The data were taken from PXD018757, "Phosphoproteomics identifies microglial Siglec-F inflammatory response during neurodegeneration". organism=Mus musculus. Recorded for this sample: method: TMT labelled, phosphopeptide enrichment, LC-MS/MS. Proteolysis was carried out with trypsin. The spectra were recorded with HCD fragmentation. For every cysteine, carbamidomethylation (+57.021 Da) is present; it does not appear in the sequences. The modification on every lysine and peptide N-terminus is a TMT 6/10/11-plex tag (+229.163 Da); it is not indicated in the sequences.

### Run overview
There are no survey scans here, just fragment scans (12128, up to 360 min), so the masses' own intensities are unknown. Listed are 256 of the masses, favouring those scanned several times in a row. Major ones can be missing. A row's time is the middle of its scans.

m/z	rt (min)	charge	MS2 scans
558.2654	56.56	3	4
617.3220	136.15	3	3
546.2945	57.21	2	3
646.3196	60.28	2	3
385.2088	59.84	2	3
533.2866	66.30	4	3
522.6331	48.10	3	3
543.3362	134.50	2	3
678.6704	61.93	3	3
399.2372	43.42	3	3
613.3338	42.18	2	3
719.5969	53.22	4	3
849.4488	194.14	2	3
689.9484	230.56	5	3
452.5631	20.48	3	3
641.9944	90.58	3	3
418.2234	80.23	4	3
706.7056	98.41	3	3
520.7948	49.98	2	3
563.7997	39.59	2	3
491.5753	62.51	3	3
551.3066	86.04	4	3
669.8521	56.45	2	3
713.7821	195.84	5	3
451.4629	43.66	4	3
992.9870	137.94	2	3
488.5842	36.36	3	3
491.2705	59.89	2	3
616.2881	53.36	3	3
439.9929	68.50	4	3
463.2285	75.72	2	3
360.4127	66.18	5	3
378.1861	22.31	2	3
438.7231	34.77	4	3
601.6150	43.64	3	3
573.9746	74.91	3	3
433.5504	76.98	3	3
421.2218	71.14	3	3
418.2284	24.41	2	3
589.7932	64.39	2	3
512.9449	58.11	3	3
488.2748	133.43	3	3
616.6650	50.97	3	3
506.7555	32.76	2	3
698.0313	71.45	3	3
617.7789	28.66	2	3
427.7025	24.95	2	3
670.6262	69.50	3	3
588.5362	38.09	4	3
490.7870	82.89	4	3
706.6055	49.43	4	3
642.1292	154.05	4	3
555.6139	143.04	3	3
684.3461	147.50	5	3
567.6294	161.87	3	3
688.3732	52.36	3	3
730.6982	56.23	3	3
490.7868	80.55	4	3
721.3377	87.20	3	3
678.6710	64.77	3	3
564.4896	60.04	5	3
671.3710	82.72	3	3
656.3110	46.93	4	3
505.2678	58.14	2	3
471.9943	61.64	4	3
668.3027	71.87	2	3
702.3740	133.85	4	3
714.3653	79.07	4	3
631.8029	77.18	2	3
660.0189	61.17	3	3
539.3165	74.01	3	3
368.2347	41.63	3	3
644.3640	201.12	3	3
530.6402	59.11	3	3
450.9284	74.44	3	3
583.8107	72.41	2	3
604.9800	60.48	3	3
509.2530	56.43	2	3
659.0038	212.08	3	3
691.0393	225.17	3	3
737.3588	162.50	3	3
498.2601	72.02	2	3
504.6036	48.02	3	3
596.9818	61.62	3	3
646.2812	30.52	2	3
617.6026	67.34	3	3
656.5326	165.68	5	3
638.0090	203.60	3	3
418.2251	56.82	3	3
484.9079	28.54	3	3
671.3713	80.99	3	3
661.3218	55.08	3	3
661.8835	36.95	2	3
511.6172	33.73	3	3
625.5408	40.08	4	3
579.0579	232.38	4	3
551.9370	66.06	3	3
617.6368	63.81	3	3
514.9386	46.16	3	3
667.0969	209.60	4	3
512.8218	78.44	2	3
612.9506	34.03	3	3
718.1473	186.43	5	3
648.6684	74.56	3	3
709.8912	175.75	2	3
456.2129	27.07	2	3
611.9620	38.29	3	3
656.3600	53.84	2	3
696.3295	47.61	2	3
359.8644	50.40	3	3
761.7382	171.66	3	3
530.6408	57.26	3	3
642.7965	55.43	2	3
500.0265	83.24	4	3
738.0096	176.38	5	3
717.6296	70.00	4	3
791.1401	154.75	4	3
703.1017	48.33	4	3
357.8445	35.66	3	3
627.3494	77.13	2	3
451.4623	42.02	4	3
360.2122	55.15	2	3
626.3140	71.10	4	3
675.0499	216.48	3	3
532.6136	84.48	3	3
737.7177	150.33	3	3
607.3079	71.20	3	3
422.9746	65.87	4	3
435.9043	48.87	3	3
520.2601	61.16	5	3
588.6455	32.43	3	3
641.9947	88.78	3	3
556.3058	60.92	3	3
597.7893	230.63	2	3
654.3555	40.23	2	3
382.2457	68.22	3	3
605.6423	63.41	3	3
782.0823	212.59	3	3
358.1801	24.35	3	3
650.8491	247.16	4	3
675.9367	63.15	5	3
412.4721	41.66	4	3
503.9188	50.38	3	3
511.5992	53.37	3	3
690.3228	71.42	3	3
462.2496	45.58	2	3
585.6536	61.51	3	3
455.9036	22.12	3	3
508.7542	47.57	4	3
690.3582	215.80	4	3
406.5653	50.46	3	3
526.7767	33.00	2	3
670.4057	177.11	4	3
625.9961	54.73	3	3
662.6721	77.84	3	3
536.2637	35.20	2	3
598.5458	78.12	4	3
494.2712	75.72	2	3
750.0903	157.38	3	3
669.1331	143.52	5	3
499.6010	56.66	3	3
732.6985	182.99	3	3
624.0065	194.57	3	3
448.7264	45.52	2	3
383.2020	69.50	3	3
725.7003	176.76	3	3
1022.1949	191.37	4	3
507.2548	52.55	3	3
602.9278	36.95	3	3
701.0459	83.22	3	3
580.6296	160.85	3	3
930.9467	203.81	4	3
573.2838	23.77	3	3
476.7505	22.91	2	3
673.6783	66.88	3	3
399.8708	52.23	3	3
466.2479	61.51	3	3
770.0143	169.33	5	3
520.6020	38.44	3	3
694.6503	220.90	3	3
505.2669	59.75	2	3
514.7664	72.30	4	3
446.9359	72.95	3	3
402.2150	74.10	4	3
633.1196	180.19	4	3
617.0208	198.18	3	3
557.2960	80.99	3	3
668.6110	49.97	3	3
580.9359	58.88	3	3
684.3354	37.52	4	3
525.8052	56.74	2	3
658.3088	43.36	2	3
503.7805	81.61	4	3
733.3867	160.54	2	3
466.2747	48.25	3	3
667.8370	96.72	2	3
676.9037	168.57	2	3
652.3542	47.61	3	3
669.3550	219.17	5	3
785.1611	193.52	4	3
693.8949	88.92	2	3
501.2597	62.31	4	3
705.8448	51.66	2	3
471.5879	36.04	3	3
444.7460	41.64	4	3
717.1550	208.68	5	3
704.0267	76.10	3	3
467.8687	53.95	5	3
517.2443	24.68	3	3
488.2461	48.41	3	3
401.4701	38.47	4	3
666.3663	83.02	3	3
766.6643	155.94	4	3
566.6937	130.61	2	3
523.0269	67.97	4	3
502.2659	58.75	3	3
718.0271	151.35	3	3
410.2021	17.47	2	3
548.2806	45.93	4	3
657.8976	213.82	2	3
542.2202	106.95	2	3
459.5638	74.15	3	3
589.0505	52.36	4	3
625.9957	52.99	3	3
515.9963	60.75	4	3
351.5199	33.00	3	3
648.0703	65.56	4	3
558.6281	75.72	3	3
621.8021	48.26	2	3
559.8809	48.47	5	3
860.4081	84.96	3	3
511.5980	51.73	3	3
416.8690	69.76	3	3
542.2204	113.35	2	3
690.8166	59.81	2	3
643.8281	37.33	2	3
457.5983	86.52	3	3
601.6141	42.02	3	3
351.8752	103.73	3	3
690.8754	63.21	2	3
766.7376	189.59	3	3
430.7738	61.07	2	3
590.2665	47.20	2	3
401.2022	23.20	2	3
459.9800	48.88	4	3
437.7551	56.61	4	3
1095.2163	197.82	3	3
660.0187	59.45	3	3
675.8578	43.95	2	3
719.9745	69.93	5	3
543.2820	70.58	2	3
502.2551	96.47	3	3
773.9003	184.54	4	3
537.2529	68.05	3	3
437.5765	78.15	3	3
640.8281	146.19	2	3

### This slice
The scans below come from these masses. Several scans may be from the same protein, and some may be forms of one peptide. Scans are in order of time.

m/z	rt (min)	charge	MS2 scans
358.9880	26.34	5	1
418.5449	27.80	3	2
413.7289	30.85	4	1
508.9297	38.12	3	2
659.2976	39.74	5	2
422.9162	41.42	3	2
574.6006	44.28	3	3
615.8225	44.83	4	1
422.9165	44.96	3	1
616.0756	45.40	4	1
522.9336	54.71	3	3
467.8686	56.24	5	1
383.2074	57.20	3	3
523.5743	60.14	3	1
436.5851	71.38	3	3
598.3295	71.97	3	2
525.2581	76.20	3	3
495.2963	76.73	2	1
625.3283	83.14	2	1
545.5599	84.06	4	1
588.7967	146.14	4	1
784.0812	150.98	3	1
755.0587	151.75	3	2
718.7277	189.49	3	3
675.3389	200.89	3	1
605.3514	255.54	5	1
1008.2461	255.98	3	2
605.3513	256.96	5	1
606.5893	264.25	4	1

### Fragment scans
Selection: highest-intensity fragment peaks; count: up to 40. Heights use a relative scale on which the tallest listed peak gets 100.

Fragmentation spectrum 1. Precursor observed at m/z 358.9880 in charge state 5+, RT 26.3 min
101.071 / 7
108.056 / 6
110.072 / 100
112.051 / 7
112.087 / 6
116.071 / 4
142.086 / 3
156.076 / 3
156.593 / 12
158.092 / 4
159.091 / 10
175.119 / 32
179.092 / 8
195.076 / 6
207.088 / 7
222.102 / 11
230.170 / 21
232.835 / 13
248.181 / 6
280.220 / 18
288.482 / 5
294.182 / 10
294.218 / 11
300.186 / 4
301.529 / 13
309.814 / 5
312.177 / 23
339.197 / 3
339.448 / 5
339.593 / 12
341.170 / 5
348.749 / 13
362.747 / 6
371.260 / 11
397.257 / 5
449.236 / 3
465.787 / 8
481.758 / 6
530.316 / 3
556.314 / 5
Peak annotations: 175.119 [y1], 312.177 [y2], 156.593 [y2(2+)], 449.236 [y3], 294.218 [b1(2+)], 362.747 [b2(2+)], 158.092 [y1-17], 397.257 [b3-98(2+)], 465.787 [b4-98(2+)], 101.071 [Q immonium], 110.072 [H immonium], 112.087 [R-17 immonium], 159.091 [W immonium], 230.170 [intact tag]
Possible identities:
* KHS[+79.9663]HQWHHR, 99%

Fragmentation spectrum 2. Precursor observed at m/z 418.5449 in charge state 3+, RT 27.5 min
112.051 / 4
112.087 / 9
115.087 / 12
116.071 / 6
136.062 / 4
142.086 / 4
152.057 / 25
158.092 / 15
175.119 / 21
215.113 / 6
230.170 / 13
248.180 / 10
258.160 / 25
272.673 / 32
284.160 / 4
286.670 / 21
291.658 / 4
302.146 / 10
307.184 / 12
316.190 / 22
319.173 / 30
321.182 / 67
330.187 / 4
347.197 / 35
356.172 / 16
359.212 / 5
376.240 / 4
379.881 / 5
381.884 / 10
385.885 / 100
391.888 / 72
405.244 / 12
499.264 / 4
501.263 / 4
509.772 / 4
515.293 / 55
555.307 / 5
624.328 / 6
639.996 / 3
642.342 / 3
Peak annotations: 175.119 [y1], 319.173 [y3], 515.293 [y5], 359.212 [b1], 258.160 [b2(2+)], 286.670 [b3(2+)], 158.092 [y1-17], 215.113 [y2-17], 302.146 [y3-17], 555.307 [b3-17], 321.182 [b4-98(2+)], 385.885 [prec-98(3+)], 284.160 [int PVS], 112.087 [R-17 immonium], 230.170 [intact tag]
Possible identities:
* ERGS[+79.9663]PVSGR, 99%

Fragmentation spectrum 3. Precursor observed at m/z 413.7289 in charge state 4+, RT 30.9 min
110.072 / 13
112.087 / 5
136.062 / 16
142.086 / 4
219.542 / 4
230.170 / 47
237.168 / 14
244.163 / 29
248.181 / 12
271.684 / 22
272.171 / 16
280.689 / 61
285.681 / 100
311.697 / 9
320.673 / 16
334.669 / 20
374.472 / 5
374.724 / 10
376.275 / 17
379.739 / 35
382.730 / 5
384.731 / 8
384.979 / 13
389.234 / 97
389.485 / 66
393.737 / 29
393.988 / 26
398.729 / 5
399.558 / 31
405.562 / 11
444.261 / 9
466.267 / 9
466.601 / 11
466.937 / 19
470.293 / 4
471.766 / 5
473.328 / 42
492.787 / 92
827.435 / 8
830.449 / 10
Peak annotations: 376.275 [y1], 473.328 [y2], 237.168 [y2(2+)], 379.739 [y4(2+)], 444.261 [y5(2+)], 492.787 [y6(2+)], 244.163 [b2(2+)], 334.669 [b3(2+)], 470.293 [b2-17], 285.681 [b3-98(2+)], 398.729 [b5-98(2+)], 389.234 [prec-98(4+)], 112.087 [R-17 immonium], 230.170 [intact tag], 389.485 [prec-98(4+) iso1]
Possible identities:
* TRT[+79.9663]PEERPK, 99%

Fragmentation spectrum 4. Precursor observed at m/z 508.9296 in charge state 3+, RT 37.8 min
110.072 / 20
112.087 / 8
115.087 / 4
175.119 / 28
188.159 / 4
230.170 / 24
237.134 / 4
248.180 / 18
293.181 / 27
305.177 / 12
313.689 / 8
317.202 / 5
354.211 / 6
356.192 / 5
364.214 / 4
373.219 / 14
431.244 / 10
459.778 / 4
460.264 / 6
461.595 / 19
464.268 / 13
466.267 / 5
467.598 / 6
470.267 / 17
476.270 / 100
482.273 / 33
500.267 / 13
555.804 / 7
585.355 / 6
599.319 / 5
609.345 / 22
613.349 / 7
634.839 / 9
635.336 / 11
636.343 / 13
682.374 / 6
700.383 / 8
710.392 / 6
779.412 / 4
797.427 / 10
Peak annotations: 175.119 [y1], 373.219 [y3], 313.689 [y5(2+)], 364.214 [y6(2+)], 464.268 [y8(2+)], 317.202 [b1], 431.244 [b2], 356.192 [y3-17], 609.345 [y5-17], 305.177 [y5-17(2+)], 710.392 [y6-17], 797.427 [y7-17], 555.804 [y10-98(2+)], 500.267 [b3-98], 613.349 [b4-98], 700.383 [b5-98], 476.270 [prec-98(3+)], 112.087 [R-17 immonium], 230.170 [intact tag]
Possible identities:
* SNS[+79.9663]LSTPRPTR, 99%

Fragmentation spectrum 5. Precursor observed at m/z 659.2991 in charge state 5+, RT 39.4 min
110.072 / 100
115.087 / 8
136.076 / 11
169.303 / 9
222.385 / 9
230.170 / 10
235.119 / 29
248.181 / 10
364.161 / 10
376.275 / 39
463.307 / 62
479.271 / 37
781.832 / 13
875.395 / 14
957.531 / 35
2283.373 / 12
Peak annotations: 376.275 [y1], 463.307 [y2], 957.531 [y6], 479.271 [y6(2+)], 875.395 [b7-98], 781.832 [b13-98(2+)], 235.119 [int PH], 364.161 [int PHE], 110.072 [H immonium], 136.076 [Y immonium], 230.170 [intact tag]
Possible identities:
* DTDSTGS[+79.9663]PDRDGM[+15.9949]QPSPHEPPYHSK, 35%
* DTDS[+79.9663]TGSPDRDGM[+15.9949]QPSPHEPPYHSK, 10%
* DT[+79.9663]DSTGSPDRDGM[+15.9949]QPSPHEPPYHSK, 10%
* DTDST[+79.9663]GSPDRDGM[+15.9949]QPSPHEPPYHSK, 5%
* other, 40%
The fragments leave the site open.

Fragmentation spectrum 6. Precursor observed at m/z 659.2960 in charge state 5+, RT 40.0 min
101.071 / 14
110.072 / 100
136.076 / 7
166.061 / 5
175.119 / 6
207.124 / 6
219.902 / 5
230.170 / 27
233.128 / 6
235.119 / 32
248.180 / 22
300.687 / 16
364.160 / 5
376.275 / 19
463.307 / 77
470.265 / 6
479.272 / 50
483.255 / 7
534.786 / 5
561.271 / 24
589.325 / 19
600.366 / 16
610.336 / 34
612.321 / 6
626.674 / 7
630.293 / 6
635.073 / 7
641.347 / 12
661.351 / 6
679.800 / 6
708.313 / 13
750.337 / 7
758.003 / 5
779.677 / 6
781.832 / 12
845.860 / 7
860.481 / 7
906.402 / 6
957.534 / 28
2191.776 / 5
Peak annotations: 376.275 [y1], 463.307 [y2], 600.366 [y3], 300.687 [y3(2+)], 860.481 [y5], 957.534 [y6], 479.272 [y6(2+)], 612.321 [y8(2+)], 561.271 [b3], 470.265 [y6-18(2+)], 534.786 [y7-18(2+)], 630.293 [b4-18], 679.800 [b11-98(2+)], 708.313 [b12-98(2+)], 781.832 [b13-98(2+)], 845.860 [b14-98(2+)], 207.124 [int PH-28], 235.119 [int PH], 364.160 [int PHE], 101.071 [Q immonium], 110.072 [H immonium], 136.076 [Y immonium], 230.170 [intact tag]
Possible identities:
* DTDSTGS[+79.9663]PDRDGM[+15.9949]QPSPHEPPYHSK, 40%
* DTDS[+79.9663]TGSPDRDGM[+15.9949]QPSPHEPPYHSK, 35%
* DTDST[+79.9663]GSPDRDGM[+15.9949]QPSPHEPPYHSK, 10%
The fragments leave the site open.

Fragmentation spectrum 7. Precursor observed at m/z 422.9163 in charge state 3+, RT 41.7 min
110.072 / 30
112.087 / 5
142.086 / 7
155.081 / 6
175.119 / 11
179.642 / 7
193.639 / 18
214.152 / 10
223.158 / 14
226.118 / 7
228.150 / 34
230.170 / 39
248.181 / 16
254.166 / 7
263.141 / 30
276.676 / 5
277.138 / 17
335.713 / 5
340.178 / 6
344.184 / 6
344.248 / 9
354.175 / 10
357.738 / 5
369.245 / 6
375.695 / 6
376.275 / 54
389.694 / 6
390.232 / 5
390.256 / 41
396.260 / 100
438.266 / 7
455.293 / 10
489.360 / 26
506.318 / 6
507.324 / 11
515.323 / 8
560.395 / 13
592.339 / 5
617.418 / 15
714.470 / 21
Peak annotations: 376.275 [y1], 489.360 [y2], 560.395 [y3], 617.418 [y4], 714.470 [y5], 357.738 [y5(2+)], 193.639 [b1(2+)], 277.138 [b2(2+)], 354.175 [b4(2+)], 389.694 [b5(2+)], 455.293 [b2-98], 228.150 [b2-98(2+)], 276.676 [b3-98(2+)], 390.256 [prec-98(3+)], 155.081 [int PG], 226.118 [int PGA], 112.087 [R-17 immonium], 230.170 [intact tag]
Possible identities:
* RS[+79.9663]PGAIK, 99%

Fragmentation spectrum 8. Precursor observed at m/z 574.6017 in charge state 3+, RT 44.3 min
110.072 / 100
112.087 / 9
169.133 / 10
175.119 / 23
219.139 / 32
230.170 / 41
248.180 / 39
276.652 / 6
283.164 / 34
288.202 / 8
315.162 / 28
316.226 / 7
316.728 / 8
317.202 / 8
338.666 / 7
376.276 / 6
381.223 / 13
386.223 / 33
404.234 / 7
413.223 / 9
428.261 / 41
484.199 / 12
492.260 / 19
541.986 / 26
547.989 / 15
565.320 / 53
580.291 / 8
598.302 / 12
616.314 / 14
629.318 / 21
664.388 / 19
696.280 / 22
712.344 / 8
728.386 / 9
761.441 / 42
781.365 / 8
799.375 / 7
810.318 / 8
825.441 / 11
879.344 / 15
Peak annotations: 175.119 [y1], 288.202 [y2], 492.260 [y4], 629.318 [y5], 315.162 [y5(2+)], 728.386 [y6], 825.441 [y7], 413.223 [y7(2+)], 317.202 [b1], 484.199 [b2], 696.280 [b4], 810.318 [b5], 428.261 [y4-64], 565.320 [y5-64], 283.164 [y5-64(2+)], 664.388 [y6-64], 761.441 [y7-64], 381.223 [y7-64(2+)], 386.223 [b2-98], 598.302 [b4-98], 712.344 [b5-98], 799.375 [b6-98], 879.344 [b6-18], 110.072 [H immonium], 112.087 [R-17 immonium], 230.170 [intact tag]
Possible identities:
* SS[+79.9663]PDNSPVHGM[+15.9949]LR, 98%

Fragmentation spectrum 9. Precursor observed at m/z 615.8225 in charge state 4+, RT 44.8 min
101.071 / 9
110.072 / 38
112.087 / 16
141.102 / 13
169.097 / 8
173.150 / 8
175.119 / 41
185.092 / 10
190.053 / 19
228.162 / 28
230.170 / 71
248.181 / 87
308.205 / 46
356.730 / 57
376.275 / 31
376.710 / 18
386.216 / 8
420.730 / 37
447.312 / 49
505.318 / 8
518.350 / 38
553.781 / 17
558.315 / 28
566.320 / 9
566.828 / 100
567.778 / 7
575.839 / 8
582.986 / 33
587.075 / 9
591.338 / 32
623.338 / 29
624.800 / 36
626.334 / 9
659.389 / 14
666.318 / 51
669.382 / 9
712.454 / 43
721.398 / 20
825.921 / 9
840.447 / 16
Peak annotations: 376.275 [y1], 447.312 [y2], 518.350 [y3], 308.205 [y4(2+)], 712.454 [y5], 356.730 [y5(2+)], 386.216 [b5(2+)], 567.778 [b8(2+)], 624.800 [b9(2+)], 840.447 [b6-98], 420.730 [b6-98(2+)], 626.334 [b10-98(2+)], 666.318 [b10-18(2+)], 825.921 [b14-98(2+)], 141.102 [int PA-28], 169.097 [int PA], 185.092 [int PS], 101.071 [Q immonium], 112.087 [R-17 immonium], 230.170 [intact tag]
Possible identities:
* NSRPSS[+79.9663]PVNTPSSQPPAAK, 85%
* NS[+79.9663]RPSSPVNTPSSQPPAAK, 10%
* NSRPS[+79.9663]SPVNTPSSQPPAAK, 5%
The fragments leave the site open.

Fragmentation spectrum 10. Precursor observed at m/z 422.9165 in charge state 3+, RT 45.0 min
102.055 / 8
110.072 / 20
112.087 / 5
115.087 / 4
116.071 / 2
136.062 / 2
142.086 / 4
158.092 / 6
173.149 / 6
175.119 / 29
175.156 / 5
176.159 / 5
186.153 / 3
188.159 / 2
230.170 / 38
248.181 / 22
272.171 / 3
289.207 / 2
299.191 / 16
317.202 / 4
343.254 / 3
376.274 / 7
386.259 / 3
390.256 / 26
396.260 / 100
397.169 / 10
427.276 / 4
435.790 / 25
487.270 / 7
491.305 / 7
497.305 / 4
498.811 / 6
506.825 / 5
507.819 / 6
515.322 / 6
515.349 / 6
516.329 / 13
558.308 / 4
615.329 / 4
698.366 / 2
Peak annotations: 175.119 [y1], 435.790 [y6(2+)], 397.169 [b1], 158.092 [y1-17], 515.349 [y2-17], 427.276 [y6-17(2+)], 390.256 [prec-98(3+)], 112.087 [R-17 immonium], 230.170 [intact tag]
Possible identities:
* S[+79.9663]PGAIKR, 85%
* other, 15%

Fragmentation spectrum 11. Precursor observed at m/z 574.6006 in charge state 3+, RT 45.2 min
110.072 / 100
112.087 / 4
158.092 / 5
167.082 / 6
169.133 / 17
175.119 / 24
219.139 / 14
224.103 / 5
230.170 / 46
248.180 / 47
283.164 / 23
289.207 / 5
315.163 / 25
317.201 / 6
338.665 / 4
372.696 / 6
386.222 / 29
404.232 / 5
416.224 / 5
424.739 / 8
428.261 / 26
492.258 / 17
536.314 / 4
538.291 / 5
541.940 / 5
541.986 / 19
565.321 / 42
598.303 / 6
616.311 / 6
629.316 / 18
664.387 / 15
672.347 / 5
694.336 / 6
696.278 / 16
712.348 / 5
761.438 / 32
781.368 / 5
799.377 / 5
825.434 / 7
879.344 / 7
The same precursor as scan 8. Recurring here: that scan's b1, b4, y1, y4, y5, y5(2+) and y7.
Peak annotations: 175.119 [y1], 492.258 [y4], 629.316 [y5], 315.163 [y5(2+)], 825.434 [y7], 317.201 [b1], 696.278 [b4], 158.092 [y1-17], 428.261 [y4-64], 565.321 [y5-64], 283.164 [y5-64(2+)], 664.387 [y6-64], 761.438 [y7-64], 386.222 [b2-98], 598.303 [b4-98], 712.348 [b5-98], 799.377 [b6-98], 879.344 [b6-18], 289.207 [a1], 541.940 [prec-98(3+)], 110.072 [H immonium], 112.087 [R-17 immonium], 230.170 [intact tag]
Possible identities:
* SS[+79.9663]PDNSPVHGM[+15.9949]LR, 80%
* SSPDNS[+79.9663]PVHGM[+15.9949]LR, 15%
The fragments leave the site open.

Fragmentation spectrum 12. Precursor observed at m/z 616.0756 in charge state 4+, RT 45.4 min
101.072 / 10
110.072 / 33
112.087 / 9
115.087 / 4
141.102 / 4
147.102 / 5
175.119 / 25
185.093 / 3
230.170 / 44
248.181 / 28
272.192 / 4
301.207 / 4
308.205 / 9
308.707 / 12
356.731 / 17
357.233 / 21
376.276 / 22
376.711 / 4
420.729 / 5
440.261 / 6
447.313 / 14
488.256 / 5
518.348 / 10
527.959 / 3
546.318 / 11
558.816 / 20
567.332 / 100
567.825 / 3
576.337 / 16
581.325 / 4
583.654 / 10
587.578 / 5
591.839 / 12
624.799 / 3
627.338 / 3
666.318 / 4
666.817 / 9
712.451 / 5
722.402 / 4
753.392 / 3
Peak annotations: 376.276 [y1], 447.313 [y2], 518.348 [y3], 308.205 [y4(2+)], 712.451 [y5], 356.731 [y5(2+)], 624.799 [b9(2+)], 420.729 [b6-98(2+)], 666.318 [b10-18(2+)], 101.072 [Q immonium], 112.087 [R-17 immonium], 230.170 [intact tag], 308.707 [y4(2+) iso1], 357.233 [y5(2+) iso1], 666.817 [b10-18(2+) iso1]
Possible identities:
* NSRPSS[+79.9663]PVNTPSSQPPAAK via the M+1 peak, 70%
* NSRPS[+79.9663]SPVNTPSSQPPAAK via the M+1 peak, 10%
* NS[+79.9663]RPSSPVNTPSSQPPAAK via the M+1 peak, 10%
* other, 10%
The fragments leave the site open.

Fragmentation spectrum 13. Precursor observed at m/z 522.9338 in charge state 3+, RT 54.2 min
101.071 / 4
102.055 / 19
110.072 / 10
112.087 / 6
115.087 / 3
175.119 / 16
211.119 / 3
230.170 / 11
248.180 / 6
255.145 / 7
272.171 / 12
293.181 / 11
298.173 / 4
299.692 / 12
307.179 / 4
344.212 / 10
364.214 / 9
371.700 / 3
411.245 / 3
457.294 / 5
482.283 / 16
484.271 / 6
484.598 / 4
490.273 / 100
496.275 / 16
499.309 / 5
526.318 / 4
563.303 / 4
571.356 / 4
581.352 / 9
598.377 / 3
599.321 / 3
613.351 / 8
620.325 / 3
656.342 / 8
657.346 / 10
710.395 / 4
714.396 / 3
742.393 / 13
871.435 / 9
Peak annotations: 175.119 [y1], 272.171 [y2], 499.309 [y4], 598.377 [y5], 299.692 [y5(2+)], 364.214 [y6(2+)], 344.212 [b1], 457.294 [b2], 255.145 [y2-17], 411.245 [y3-17], 482.283 [y4-17], 581.352 [y5-17], 710.395 [y6-17], 563.303 [y10-98(2+)], 526.318 [b3-98], 613.351 [b4-98], 742.393 [b5-98], 871.435 [b6-98], 599.321 [b9-98(2+)], 490.273 [prec-98(3+)], 102.055 [E immonium], 112.087 [R-17 immonium], 230.170 [intact tag]
Possible identities:
* NLS[+79.9663]SEEVARPR, 80%
* NLSS[+79.9663]EEVARPR, 15%
The fragments leave the site open.

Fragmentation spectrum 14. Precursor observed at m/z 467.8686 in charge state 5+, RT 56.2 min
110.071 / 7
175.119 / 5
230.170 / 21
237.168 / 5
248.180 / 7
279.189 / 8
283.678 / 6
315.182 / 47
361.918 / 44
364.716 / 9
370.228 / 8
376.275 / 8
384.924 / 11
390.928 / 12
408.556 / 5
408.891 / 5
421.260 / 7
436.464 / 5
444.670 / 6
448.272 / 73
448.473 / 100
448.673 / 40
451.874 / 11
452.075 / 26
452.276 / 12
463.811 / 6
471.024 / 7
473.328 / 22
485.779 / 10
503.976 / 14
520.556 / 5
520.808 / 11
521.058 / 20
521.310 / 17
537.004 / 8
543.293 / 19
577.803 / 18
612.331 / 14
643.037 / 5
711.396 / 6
Peak annotations: 376.275 [y1], 473.328 [y2], 237.168 [y2(2+)], 361.918 [y5(3+)], 315.182 [b4(2+)], 364.716 [b5(2+)], 421.260 [b6(2+)], 485.779 [b7(2+)], 543.293 [b8(2+)], 612.331 [b4-17], 711.396 [b5-17], 577.803 [b9-98(2+)], 448.272 [prec-98(5+)], 230.170 [intact tag], 448.473 [prec-98(5+) iso1], 448.673 [prec-98(5+) iso2]
Possible identities:
* RAGDVLEDS[+79.9663]PKRPK, 99%

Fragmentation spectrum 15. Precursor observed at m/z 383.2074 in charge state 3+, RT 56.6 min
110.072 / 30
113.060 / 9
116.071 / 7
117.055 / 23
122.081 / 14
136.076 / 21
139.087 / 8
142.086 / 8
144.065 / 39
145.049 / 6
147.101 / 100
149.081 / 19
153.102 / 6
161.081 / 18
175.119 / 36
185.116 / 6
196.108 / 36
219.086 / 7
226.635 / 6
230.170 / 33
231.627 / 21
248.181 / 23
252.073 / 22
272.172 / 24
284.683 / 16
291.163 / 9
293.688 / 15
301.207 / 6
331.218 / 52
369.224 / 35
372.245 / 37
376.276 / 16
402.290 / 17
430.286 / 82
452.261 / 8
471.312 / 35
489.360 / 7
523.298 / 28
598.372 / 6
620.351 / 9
Peak annotations: 175.119 [y1], 272.172 [y2], 369.224 [y3], 185.116 [y3(2+)], 331.218 [b1], 430.286 [b2], 598.372 [b4], 452.261 [y4-98], 226.635 [y4-98(2+)], 523.298 [y5-98], 620.351 [y6-98], 402.290 [a2], 230.170 [intact tag]
Possible identities:
* TVPAT[+79.9663]PPR, 99%

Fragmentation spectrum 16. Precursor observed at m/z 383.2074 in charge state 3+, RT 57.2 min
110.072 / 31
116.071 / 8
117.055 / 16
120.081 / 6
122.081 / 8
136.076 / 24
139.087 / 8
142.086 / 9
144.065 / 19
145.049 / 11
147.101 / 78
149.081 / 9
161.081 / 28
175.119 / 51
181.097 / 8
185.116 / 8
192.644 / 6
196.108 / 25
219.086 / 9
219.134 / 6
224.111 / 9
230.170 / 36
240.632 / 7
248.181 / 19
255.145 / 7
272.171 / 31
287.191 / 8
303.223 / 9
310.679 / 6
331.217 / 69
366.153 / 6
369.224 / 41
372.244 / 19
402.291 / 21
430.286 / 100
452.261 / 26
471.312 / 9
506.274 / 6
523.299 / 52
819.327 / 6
Same precursor as scan 15. Shared peaks include that scan's b1, b2, y1, y2, y3 and y3(2+).
Peak annotations: 175.119 [y1], 272.171 [y2], 369.224 [y3], 185.116 [y3(2+)], 331.217 [b1], 430.286 [b2], 255.145 [y2-17], 452.261 [y4-98], 523.299 [y5-98], 310.679 [y6-98(2+)], 303.223 [a1], 402.291 [a2], 230.170 [intact tag]
Possible identities:
* TVPAT[+79.9663]PPR, 99%

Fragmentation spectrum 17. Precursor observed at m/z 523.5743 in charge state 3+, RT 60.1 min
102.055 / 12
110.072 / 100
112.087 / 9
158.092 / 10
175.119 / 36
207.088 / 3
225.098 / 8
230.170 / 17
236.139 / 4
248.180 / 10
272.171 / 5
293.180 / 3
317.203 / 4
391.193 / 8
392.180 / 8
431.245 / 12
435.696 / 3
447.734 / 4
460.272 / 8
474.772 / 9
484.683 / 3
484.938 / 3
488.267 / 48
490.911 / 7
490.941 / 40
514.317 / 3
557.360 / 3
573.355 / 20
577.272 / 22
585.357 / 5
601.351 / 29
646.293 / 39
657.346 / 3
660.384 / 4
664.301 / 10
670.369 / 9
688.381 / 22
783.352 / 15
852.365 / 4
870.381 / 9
Peak annotations: 175.119 [y1], 391.193 [y3], 577.272 [y4], 484.683 [y7(2+)], 317.203 [b1], 431.245 [b2], 488.267 [b3], 601.351 [b4], 688.381 [b5], 158.092 [y1-17], 646.293 [y5-98], 783.352 [y6-98], 392.180 [y6-98(2+)], 870.381 [y7-98], 435.696 [y7-98(2+)], 670.369 [b5-18], 447.734 [b7-98(2+)], 460.272 [a3], 573.355 [a4], 660.384 [a5], 490.911 [prec-98(3+)], 207.088 [int SH-18], 225.098 [int SH], 102.055 [E immonium], 110.072 [H immonium], 112.087 [R-17 immonium], 230.170 [intact tag]
Possible identities:
* SNGLSHS[+79.9663]WSER, 99%

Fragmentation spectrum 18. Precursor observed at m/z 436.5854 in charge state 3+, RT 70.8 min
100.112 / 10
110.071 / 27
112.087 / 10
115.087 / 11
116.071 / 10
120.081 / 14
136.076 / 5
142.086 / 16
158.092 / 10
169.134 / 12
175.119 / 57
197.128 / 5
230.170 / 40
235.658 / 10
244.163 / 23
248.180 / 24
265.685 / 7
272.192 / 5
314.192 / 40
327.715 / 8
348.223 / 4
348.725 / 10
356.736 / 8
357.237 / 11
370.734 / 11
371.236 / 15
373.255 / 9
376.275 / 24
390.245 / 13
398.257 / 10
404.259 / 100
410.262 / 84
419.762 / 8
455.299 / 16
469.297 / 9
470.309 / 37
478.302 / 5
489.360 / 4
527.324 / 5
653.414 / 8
Peak annotations: 175.119 [y1], 373.255 [y3], 470.309 [y4], 235.658 [y4(2+)], 244.163 [b2(2+)], 158.092 [y1-17], 314.192 [b4-98(2+)], 370.734 [b5-98(2+)], 112.087 [R-17 immonium], 230.170 [intact tag]
Possible identities:
* TRAS[+79.9663]LPVVR, 95%

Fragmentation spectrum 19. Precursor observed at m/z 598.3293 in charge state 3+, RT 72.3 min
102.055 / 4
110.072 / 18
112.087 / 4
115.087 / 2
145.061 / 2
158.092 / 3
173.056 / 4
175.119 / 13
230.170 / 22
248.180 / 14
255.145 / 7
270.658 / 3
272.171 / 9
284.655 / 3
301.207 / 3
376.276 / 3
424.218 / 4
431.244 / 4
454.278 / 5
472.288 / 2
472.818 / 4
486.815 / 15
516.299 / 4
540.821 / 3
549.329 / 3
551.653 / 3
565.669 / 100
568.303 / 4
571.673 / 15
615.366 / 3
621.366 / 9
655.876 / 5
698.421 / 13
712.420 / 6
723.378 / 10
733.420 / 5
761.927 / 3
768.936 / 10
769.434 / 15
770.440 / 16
Peak annotations: 175.119 [y1], 272.171 [y2], 301.207 [b1], 516.299 [b3], 615.366 [b4], 486.815 [b5(2+)], 621.366 [b8(2+)], 158.092 [y1-17], 255.145 [y2-17], 454.278 [y4-98], 723.378 [y7-98], 540.821 [y8-98(2+)], 655.876 [b9-98(2+)], 712.420 [b10-98(2+)], 565.669 [prec-98(3+)], 145.061 [int GD-28], 173.056 [int GD], 112.087 [R-17 immonium], 230.170 [intact tag]
Possible identities:
* ASQVKPGDS[+79.9663]LPR, 99%

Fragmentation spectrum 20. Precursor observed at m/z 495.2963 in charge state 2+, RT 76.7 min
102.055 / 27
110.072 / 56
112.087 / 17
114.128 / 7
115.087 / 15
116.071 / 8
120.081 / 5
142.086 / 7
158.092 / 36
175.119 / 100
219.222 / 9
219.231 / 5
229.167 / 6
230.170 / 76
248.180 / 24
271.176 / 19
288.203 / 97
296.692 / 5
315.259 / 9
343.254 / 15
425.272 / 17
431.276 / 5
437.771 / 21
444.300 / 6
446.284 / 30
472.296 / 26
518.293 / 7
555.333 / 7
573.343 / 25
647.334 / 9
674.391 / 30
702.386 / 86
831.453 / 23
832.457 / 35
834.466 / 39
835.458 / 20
Peak annotations: no ion series assigned
Possible identities: unidentified

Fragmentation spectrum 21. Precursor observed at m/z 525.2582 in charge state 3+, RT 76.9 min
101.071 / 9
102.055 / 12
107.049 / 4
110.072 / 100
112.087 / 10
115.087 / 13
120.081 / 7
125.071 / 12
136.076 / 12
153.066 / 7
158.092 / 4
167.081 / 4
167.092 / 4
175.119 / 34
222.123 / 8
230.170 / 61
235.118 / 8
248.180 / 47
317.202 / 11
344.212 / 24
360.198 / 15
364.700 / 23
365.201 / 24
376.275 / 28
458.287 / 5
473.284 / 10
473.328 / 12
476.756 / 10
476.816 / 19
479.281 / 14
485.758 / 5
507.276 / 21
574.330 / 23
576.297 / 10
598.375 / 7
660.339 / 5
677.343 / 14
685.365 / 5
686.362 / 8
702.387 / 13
Peak annotations: 175.119 [y1], 360.198 [y3], 473.284 [y4], 574.330 [y5], 702.387 [y6], 344.212 [b2], 507.276 [b3], 158.092 [y1-17], 685.365 [y6-17], 576.297 [b4-18], 677.343 [b5-98], 479.281 [a3], 101.071 [Q immonium], 112.087 [R-17 immonium], 136.076 [Y immonium], 230.170 [intact tag]
Possible identities:
* GGYST[+79.9663]PQTLANR, 55%
* GGYS[+79.9663]TPQTLANR, 40%
The fragments leave the site open.

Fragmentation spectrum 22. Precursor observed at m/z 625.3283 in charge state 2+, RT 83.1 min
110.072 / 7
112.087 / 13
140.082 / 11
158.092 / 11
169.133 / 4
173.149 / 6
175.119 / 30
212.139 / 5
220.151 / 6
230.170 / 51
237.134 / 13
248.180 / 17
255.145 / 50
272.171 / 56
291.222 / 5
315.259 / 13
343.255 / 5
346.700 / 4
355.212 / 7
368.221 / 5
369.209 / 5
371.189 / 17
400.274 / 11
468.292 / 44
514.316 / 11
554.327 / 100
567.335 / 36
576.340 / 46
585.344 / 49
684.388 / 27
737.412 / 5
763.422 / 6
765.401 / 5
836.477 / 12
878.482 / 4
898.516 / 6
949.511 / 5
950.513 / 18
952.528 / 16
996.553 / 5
Peak annotations: 175.119 [y1], 272.171 [y2], 468.292 [y4], 343.255 [b1], 400.274 [b2], 514.316 [b3], 158.092 [y1-17], 255.145 [y2-17], 684.388 [b5-98], 315.259 [a1], 576.340 [prec-98(2+)], 112.087 [R-17 immonium], 230.170 [intact tag]
Possible identities:
* LGNTS[+79.9663]PVPR, 90%
* LGNT[+79.9663]SPVPR, 10%
The fragments leave the site open.

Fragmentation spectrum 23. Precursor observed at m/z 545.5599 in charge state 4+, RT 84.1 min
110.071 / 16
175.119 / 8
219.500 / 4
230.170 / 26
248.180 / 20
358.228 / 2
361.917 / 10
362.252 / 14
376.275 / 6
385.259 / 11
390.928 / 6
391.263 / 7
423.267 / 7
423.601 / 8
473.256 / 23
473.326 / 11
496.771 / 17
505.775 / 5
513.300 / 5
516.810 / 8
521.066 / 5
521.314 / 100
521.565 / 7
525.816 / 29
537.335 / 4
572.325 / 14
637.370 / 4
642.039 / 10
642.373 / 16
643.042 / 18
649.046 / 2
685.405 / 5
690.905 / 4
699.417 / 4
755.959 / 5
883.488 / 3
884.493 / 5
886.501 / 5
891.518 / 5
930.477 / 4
Against scan 14, this peptide measures about 156.10 Da lighter. Recurring here: that scan's y1, y2 and y5(3+).
Peak annotations: 376.275 [y1], 473.326 [y2], 361.917 [y5(3+)], 358.228 [b2], 473.256 [b3], 572.325 [b4], 685.405 [b5], 521.066 [prec-98(4+)], 230.170 [intact tag]
Possible identities:
* AGDVLEDS[+79.9663]PKRPK, 99%

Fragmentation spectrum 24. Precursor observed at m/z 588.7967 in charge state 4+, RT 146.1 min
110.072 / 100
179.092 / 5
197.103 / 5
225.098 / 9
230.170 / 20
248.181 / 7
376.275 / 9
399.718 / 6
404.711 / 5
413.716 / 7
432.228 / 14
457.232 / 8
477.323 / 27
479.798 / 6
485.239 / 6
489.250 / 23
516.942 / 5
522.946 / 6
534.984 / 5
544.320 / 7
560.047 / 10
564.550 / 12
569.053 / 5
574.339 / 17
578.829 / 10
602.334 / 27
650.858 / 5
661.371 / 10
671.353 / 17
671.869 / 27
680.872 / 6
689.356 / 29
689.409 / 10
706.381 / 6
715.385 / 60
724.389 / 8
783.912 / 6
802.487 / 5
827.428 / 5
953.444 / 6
Peak annotations: 376.275 [y1], 477.323 [y2], 689.409 [y4], 802.487 [y5], 479.798 [y6(2+)], 544.320 [y7(2+)], 574.339 [y3-18], 578.829 [y8-98(2+)], 671.869 [y9-98(2+)], 715.385 [y10-98(2+)], 783.912 [y11-98(2+)], 827.428 [y12-98(2+)], 671.353 [b5-17], 404.711 [b6-17(2+)], 197.103 [int SH-28], 225.098 [int SH], 110.072 [H immonium], 230.170 [intact tag]
Possible identities:
* SNGLSHSWS[+79.9663]ERIPDTK, 80%
* SNGLSHS[+79.9663]WSERIPDTK, 5%
* other, 15%
The fragments leave the site open.

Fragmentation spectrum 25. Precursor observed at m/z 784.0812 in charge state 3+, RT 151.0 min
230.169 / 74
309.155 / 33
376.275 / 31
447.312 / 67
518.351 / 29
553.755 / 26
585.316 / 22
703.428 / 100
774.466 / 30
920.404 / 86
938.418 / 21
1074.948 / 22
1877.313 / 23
Peak annotations: 376.275 [y1], 447.312 [y2], 518.351 [y3], 703.428 [y5], 774.466 [y6], 938.418 [b7], 585.316 [b4-98], 920.404 [b7-18], 230.169 [intact tag]
Possible identities:
* QSS[+79.9663]APASPAASAAGLAGQAAK, 55%
* QS[+79.9663]SAPASPAASAAGLAGQAAK, 30%
* QSSAPAS[+79.9663]PAASAAGLAGQAAK, 5%
The fragments leave the site open.

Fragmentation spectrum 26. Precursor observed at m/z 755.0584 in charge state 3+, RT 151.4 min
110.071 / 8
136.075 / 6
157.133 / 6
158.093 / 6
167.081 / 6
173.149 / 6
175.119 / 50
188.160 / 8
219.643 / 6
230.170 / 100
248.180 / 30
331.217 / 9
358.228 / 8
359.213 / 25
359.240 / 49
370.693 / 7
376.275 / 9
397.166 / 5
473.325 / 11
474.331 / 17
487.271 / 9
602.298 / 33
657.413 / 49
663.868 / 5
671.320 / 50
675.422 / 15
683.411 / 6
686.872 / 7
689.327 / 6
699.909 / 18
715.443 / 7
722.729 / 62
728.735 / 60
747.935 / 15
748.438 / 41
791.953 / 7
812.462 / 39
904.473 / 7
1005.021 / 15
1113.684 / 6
Peak annotations: 175.119 [y1], 359.240 [y3], 812.462 [y8], 747.935 [y12(2+)], 359.213 [b1], 487.271 [b2], 602.298 [b3], 158.093 [y1-17], 671.320 [b4-98], 331.217 [a1], 683.411 [int PPMK], 230.170 [intact tag]
Possible identities:
* EQDS[+79.9663]PPMKPGALDAIR, 90%

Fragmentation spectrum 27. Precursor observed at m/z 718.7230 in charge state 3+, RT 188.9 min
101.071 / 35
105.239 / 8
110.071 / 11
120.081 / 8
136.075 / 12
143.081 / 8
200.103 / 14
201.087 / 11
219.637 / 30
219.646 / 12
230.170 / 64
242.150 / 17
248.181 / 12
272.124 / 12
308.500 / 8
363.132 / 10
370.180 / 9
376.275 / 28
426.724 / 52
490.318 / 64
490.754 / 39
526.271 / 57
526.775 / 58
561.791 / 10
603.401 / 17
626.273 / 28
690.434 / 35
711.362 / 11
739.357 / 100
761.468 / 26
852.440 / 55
Peak annotations: 376.275 [y1], 490.318 [y2], 603.401 [y3], 690.434 [y4], 761.468 [y5], 626.273 [b3], 739.357 [b4], 852.440 [b5], 711.362 [a4], 143.081 [int AA], 200.103 [int QA], 201.087 [int AE], 242.150 [int QL], 272.124 [int AAE], 101.071 [Q immonium], 230.170 [intact tag]
Possible identities:
* S[+79.9663]TQLLQAAAAEASLNK, 60%
* ST[+79.9663]QLLQAAAAEASLNK, 35%
The fragments leave the site open.

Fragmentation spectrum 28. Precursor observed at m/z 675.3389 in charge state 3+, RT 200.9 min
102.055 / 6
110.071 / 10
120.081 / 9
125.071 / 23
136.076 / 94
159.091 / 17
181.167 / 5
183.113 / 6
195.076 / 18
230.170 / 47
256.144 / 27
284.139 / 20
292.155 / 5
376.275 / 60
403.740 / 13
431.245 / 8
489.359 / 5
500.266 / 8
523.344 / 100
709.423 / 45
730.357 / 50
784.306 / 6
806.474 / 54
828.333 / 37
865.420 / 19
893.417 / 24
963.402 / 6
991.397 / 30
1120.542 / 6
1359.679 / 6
Peak annotations: 376.275 [y1], 523.344 [y2], 709.423 [y3], 806.474 [y4], 403.740 [y4(2+)], 431.245 [b2], 828.333 [b5], 991.397 [b6], 500.266 [b3-98], 730.357 [b5-98], 893.417 [b6-98], 1120.542 [b8-98], 963.402 [a6], 256.144 [int PW-28], 284.139 [int PW], 102.055 [E immonium], 120.081 [F immonium], 136.076 [Y immonium], 159.091 [W immonium], 230.170 [intact tag]
Possible identities:
* SNS[+79.9663]TEYLNPWFK, 75%
* SNST[+79.9663]EYLNPWFK, 20%
The fragments leave the site open.

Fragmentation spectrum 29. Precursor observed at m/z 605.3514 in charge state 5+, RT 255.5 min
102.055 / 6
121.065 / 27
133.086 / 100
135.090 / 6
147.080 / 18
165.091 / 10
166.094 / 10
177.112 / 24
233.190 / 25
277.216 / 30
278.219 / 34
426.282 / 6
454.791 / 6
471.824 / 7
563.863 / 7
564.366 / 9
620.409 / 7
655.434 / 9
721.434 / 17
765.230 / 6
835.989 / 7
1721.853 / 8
Peak annotations: 471.824 [b4(2+)], 563.863 [b6(2+)], 620.409 [b7(2+)], 721.434 [b9(2+)], 655.434 [y4-98], 426.282 [y6-98(2+)], 454.791 [y7-98(2+)], 102.055 [E immonium], 564.366 [b6(2+) iso1]
Possible identities:
* IEKLPSISDLDSIFGPVLS[+79.9663]PK, 90%

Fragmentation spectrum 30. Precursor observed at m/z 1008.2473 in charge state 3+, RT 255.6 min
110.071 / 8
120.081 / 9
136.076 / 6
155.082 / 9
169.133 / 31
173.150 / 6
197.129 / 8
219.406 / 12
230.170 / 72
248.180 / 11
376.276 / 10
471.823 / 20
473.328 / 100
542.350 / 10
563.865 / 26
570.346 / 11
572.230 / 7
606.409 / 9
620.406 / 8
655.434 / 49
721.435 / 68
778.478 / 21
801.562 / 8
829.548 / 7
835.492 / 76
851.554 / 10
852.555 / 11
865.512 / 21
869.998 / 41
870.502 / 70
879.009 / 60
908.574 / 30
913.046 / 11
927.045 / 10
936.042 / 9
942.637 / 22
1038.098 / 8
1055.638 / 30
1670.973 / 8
Same neutral mass as scan 29, at another charge and at about the same time. Recurring here: that scan's b4(2+), b6(2+), b7(2+) and b9(2+).
Peak annotations: 376.276 [y1], 473.328 [y2], 829.548 [b3], 942.637 [b4], 471.823 [b4(2+)], 563.865 [b6(2+)], 620.406 [b7(2+)], 721.435 [b9(2+)], 835.492 [b11(2+)], 879.009 [b12(2+)], 542.350 [y3-98], 655.434 [y4-98], 851.554 [y6-98], 908.574 [y7-98], 1055.638 [y8-98], 869.998 [b12-18(2+)], 870.502 [b12-17(2+)], 927.045 [b13-17(2+)], 801.562 [a3], 155.082 [int GP], 169.133 [int PV-28], 197.129 [int PV], 120.081 [F immonium], 230.170 [intact tag], 852.555 [y6-98 iso1]
Possible identities:
* IEKLPSISDLDSIFGPVLS[+79.9663]PK, 90%

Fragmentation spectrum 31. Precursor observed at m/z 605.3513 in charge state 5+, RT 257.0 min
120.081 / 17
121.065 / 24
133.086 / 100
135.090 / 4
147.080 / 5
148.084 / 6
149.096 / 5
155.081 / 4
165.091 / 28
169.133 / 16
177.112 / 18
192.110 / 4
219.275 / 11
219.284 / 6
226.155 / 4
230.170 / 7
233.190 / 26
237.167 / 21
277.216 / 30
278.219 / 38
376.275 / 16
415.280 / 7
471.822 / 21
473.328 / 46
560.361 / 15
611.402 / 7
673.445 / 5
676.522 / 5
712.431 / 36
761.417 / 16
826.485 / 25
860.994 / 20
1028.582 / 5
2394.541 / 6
Same neutral mass as scan 30, at another charge. A modification may sit on another residue here, which would move the fragments between the two sites. Shared peaks include that scan's b4(2+), y1 and y2.
Peak annotations: 376.275 [y1], 473.328 [y2], 237.167 [y2(2+)], 560.361 [y3], 673.445 [y4], 415.280 [b3(2+)], 471.822 [b4(2+)], 761.417 [b9(2+)], 611.402 [b7-98(2+)], 712.431 [b9-98(2+)], 826.485 [b11-98(2+)], 1028.582 [b15-98(2+)], 120.081 [F immonium], 230.170 [intact tag]
Possible identities:
* IEKLPS[+79.9663]ISDLDSIFGPVLSPK, 85%
* IEKLPSIS[+79.9663]DLDSIFGPVLSPK, 5%
The fragments leave the site open.

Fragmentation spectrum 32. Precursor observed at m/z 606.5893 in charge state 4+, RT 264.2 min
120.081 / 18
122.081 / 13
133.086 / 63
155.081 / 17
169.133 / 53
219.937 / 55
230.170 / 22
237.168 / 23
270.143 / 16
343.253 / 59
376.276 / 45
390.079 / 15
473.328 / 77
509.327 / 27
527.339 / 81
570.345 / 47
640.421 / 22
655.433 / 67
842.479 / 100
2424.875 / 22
Against scan 30, the neutral mass is about 599.39 Da lighter. Recurring here: scan 30's y1 and y2. Moved by the same mass: that scan's b4 to 343.253 (b1 here).
Peak annotations: 376.276 [y1], 473.328 [y2], 237.168 [y2(2+)], 343.253 [b1], 527.339 [b3], 640.421 [b4], 842.479 [b6], 655.433 [y4-98], 509.327 [b3-18], 155.081 [int GP], 120.081 [F immonium], 230.170 [intact tag]
Possible identities:
* LPSISDLDSIFGPVLS[+79.9663]PK, 90%

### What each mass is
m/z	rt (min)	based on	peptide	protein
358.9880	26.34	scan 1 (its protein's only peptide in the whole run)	KHS[+79.9663]HQWHHR	Slc39a10 (rests on one peptide)
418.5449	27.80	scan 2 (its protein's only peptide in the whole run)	ERGS[+79.9663]PVSGR	Arfgef2 (rests on one peptide)
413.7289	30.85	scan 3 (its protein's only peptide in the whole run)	TRT[+79.9663]PEERPK	Apba2 (rests on one peptide)
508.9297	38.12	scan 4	SNS[+79.9663]LSTPRPTR	Cep170b
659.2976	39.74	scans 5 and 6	DTDSTGS[+79.9663]PDRDGM[+15.9949]QPSPHEPPYHSK (site uncertain)	Sgip1
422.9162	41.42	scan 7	RS[+79.9663]PGAIK	Sgip1
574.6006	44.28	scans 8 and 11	SS[+79.9663]PDNSPVHGM[+15.9949]LR	Kcnma1
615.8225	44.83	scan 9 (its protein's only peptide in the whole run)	NSRPSS[+79.9663]PVNTPSSQPPAAK (site uncertain)	Enah (rests on one peptide)
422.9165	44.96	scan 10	S[+79.9663]PGAIKR	Sgip1
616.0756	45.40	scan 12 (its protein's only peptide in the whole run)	NSRPSS[+79.9663]PVNTPSSQPPAAK via the M+1 peak (site uncertain)	Enah (rests on one peptide)
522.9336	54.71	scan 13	NLS[+79.9663]SEEVARPR (site uncertain)	Sgip1
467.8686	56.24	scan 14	RAGDVLEDS[+79.9663]PKRPK	Hdgf
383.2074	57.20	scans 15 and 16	TVPAT[+79.9663]PPR	Sgip1
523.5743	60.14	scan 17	SNGLSHS[+79.9663]WSER	Adam22 (or a close relative)
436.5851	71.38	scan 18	TRAS[+79.9663]LPVVR	Skt
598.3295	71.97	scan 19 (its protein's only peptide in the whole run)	ASQVKPGDS[+79.9663]LPR	Adra2a (rests on one peptide)
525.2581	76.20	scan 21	GGYST[+79.9663]PQTLANR (site uncertain)	Kcnma1
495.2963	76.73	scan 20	no label	-
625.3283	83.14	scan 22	LGNTS[+79.9663]PVPR (site uncertain)	Cep170b
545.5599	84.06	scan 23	AGDVLEDS[+79.9663]PKRPK	Hdgf
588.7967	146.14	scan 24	SNGLSHSWS[+79.9663]ERIPDTK (site uncertain)	Adam22 (or a close relative)
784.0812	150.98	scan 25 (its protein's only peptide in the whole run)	QSS[+79.9663]APASPAASAAGLAGQAAK (site uncertain)	Camk2g (rests on one peptide)
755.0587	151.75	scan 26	EQDS[+79.9663]PPMKPGALDAIR	Rtn1
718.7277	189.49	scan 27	S[+79.9663]TQLLQAAAAEASLNK (site uncertain)	Aak1
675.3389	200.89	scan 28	SNS[+79.9663]TEYLNPWFK (site uncertain)	Adam22 (or a close relative)
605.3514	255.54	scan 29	IEKLPSISDLDSIFGPVLS[+79.9663]PK	Sgip1
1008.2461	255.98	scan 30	IEKLPSISDLDSIFGPVLS[+79.9663]PK	Sgip1
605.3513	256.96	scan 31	IEKLPS[+79.9663]ISDLDSIFGPVLSPK (site uncertain)	Sgip1
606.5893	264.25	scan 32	LPSISDLDSIFGPVLS[+79.9663]PK	Sgip1

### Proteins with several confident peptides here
- Scans 4 and 22: 2 peptides of Centrosomal protein of 170 kDa protein B (Cep170b, Q80U49). These scans cover residues 474-482 and 1099-1109 of its 1574 residues.
- Scans 6, 7, 10, 13, 15, 16, 29, 30, 31 and 32: 7 peptides of SH3-containing GRB2-like protein 3-interacting protein 1 (Sgip1, Q8VD37). These scans cover residues 21-45, 159-177, 255-262 and 282-302 of its 806 residues. Scan 5 may belong here too.
- Scans 8, 11 and 21: 2 peptides of Calcium-activated potassium channel subunit alpha-1 (Kcnma1, Q08460). These scans cover residues 923-935 and 1057-1068 of its 1209 residues.
- Scans 14 and 23: 2 peptides of Hepatoma-derived growth factor (Hdgf, P51859). These scans cover residues 157-170 of its 237 residues.
- Scans 17, 24 and 28: 3 peptides of Isoform 8 of Disintegrin and metalloproteinase domain-containing protein 22 (Adam22, Q9R1V6-10). These scans cover residues 766-781 and 817-828 of its 907 residues. Each could also come from a close relative.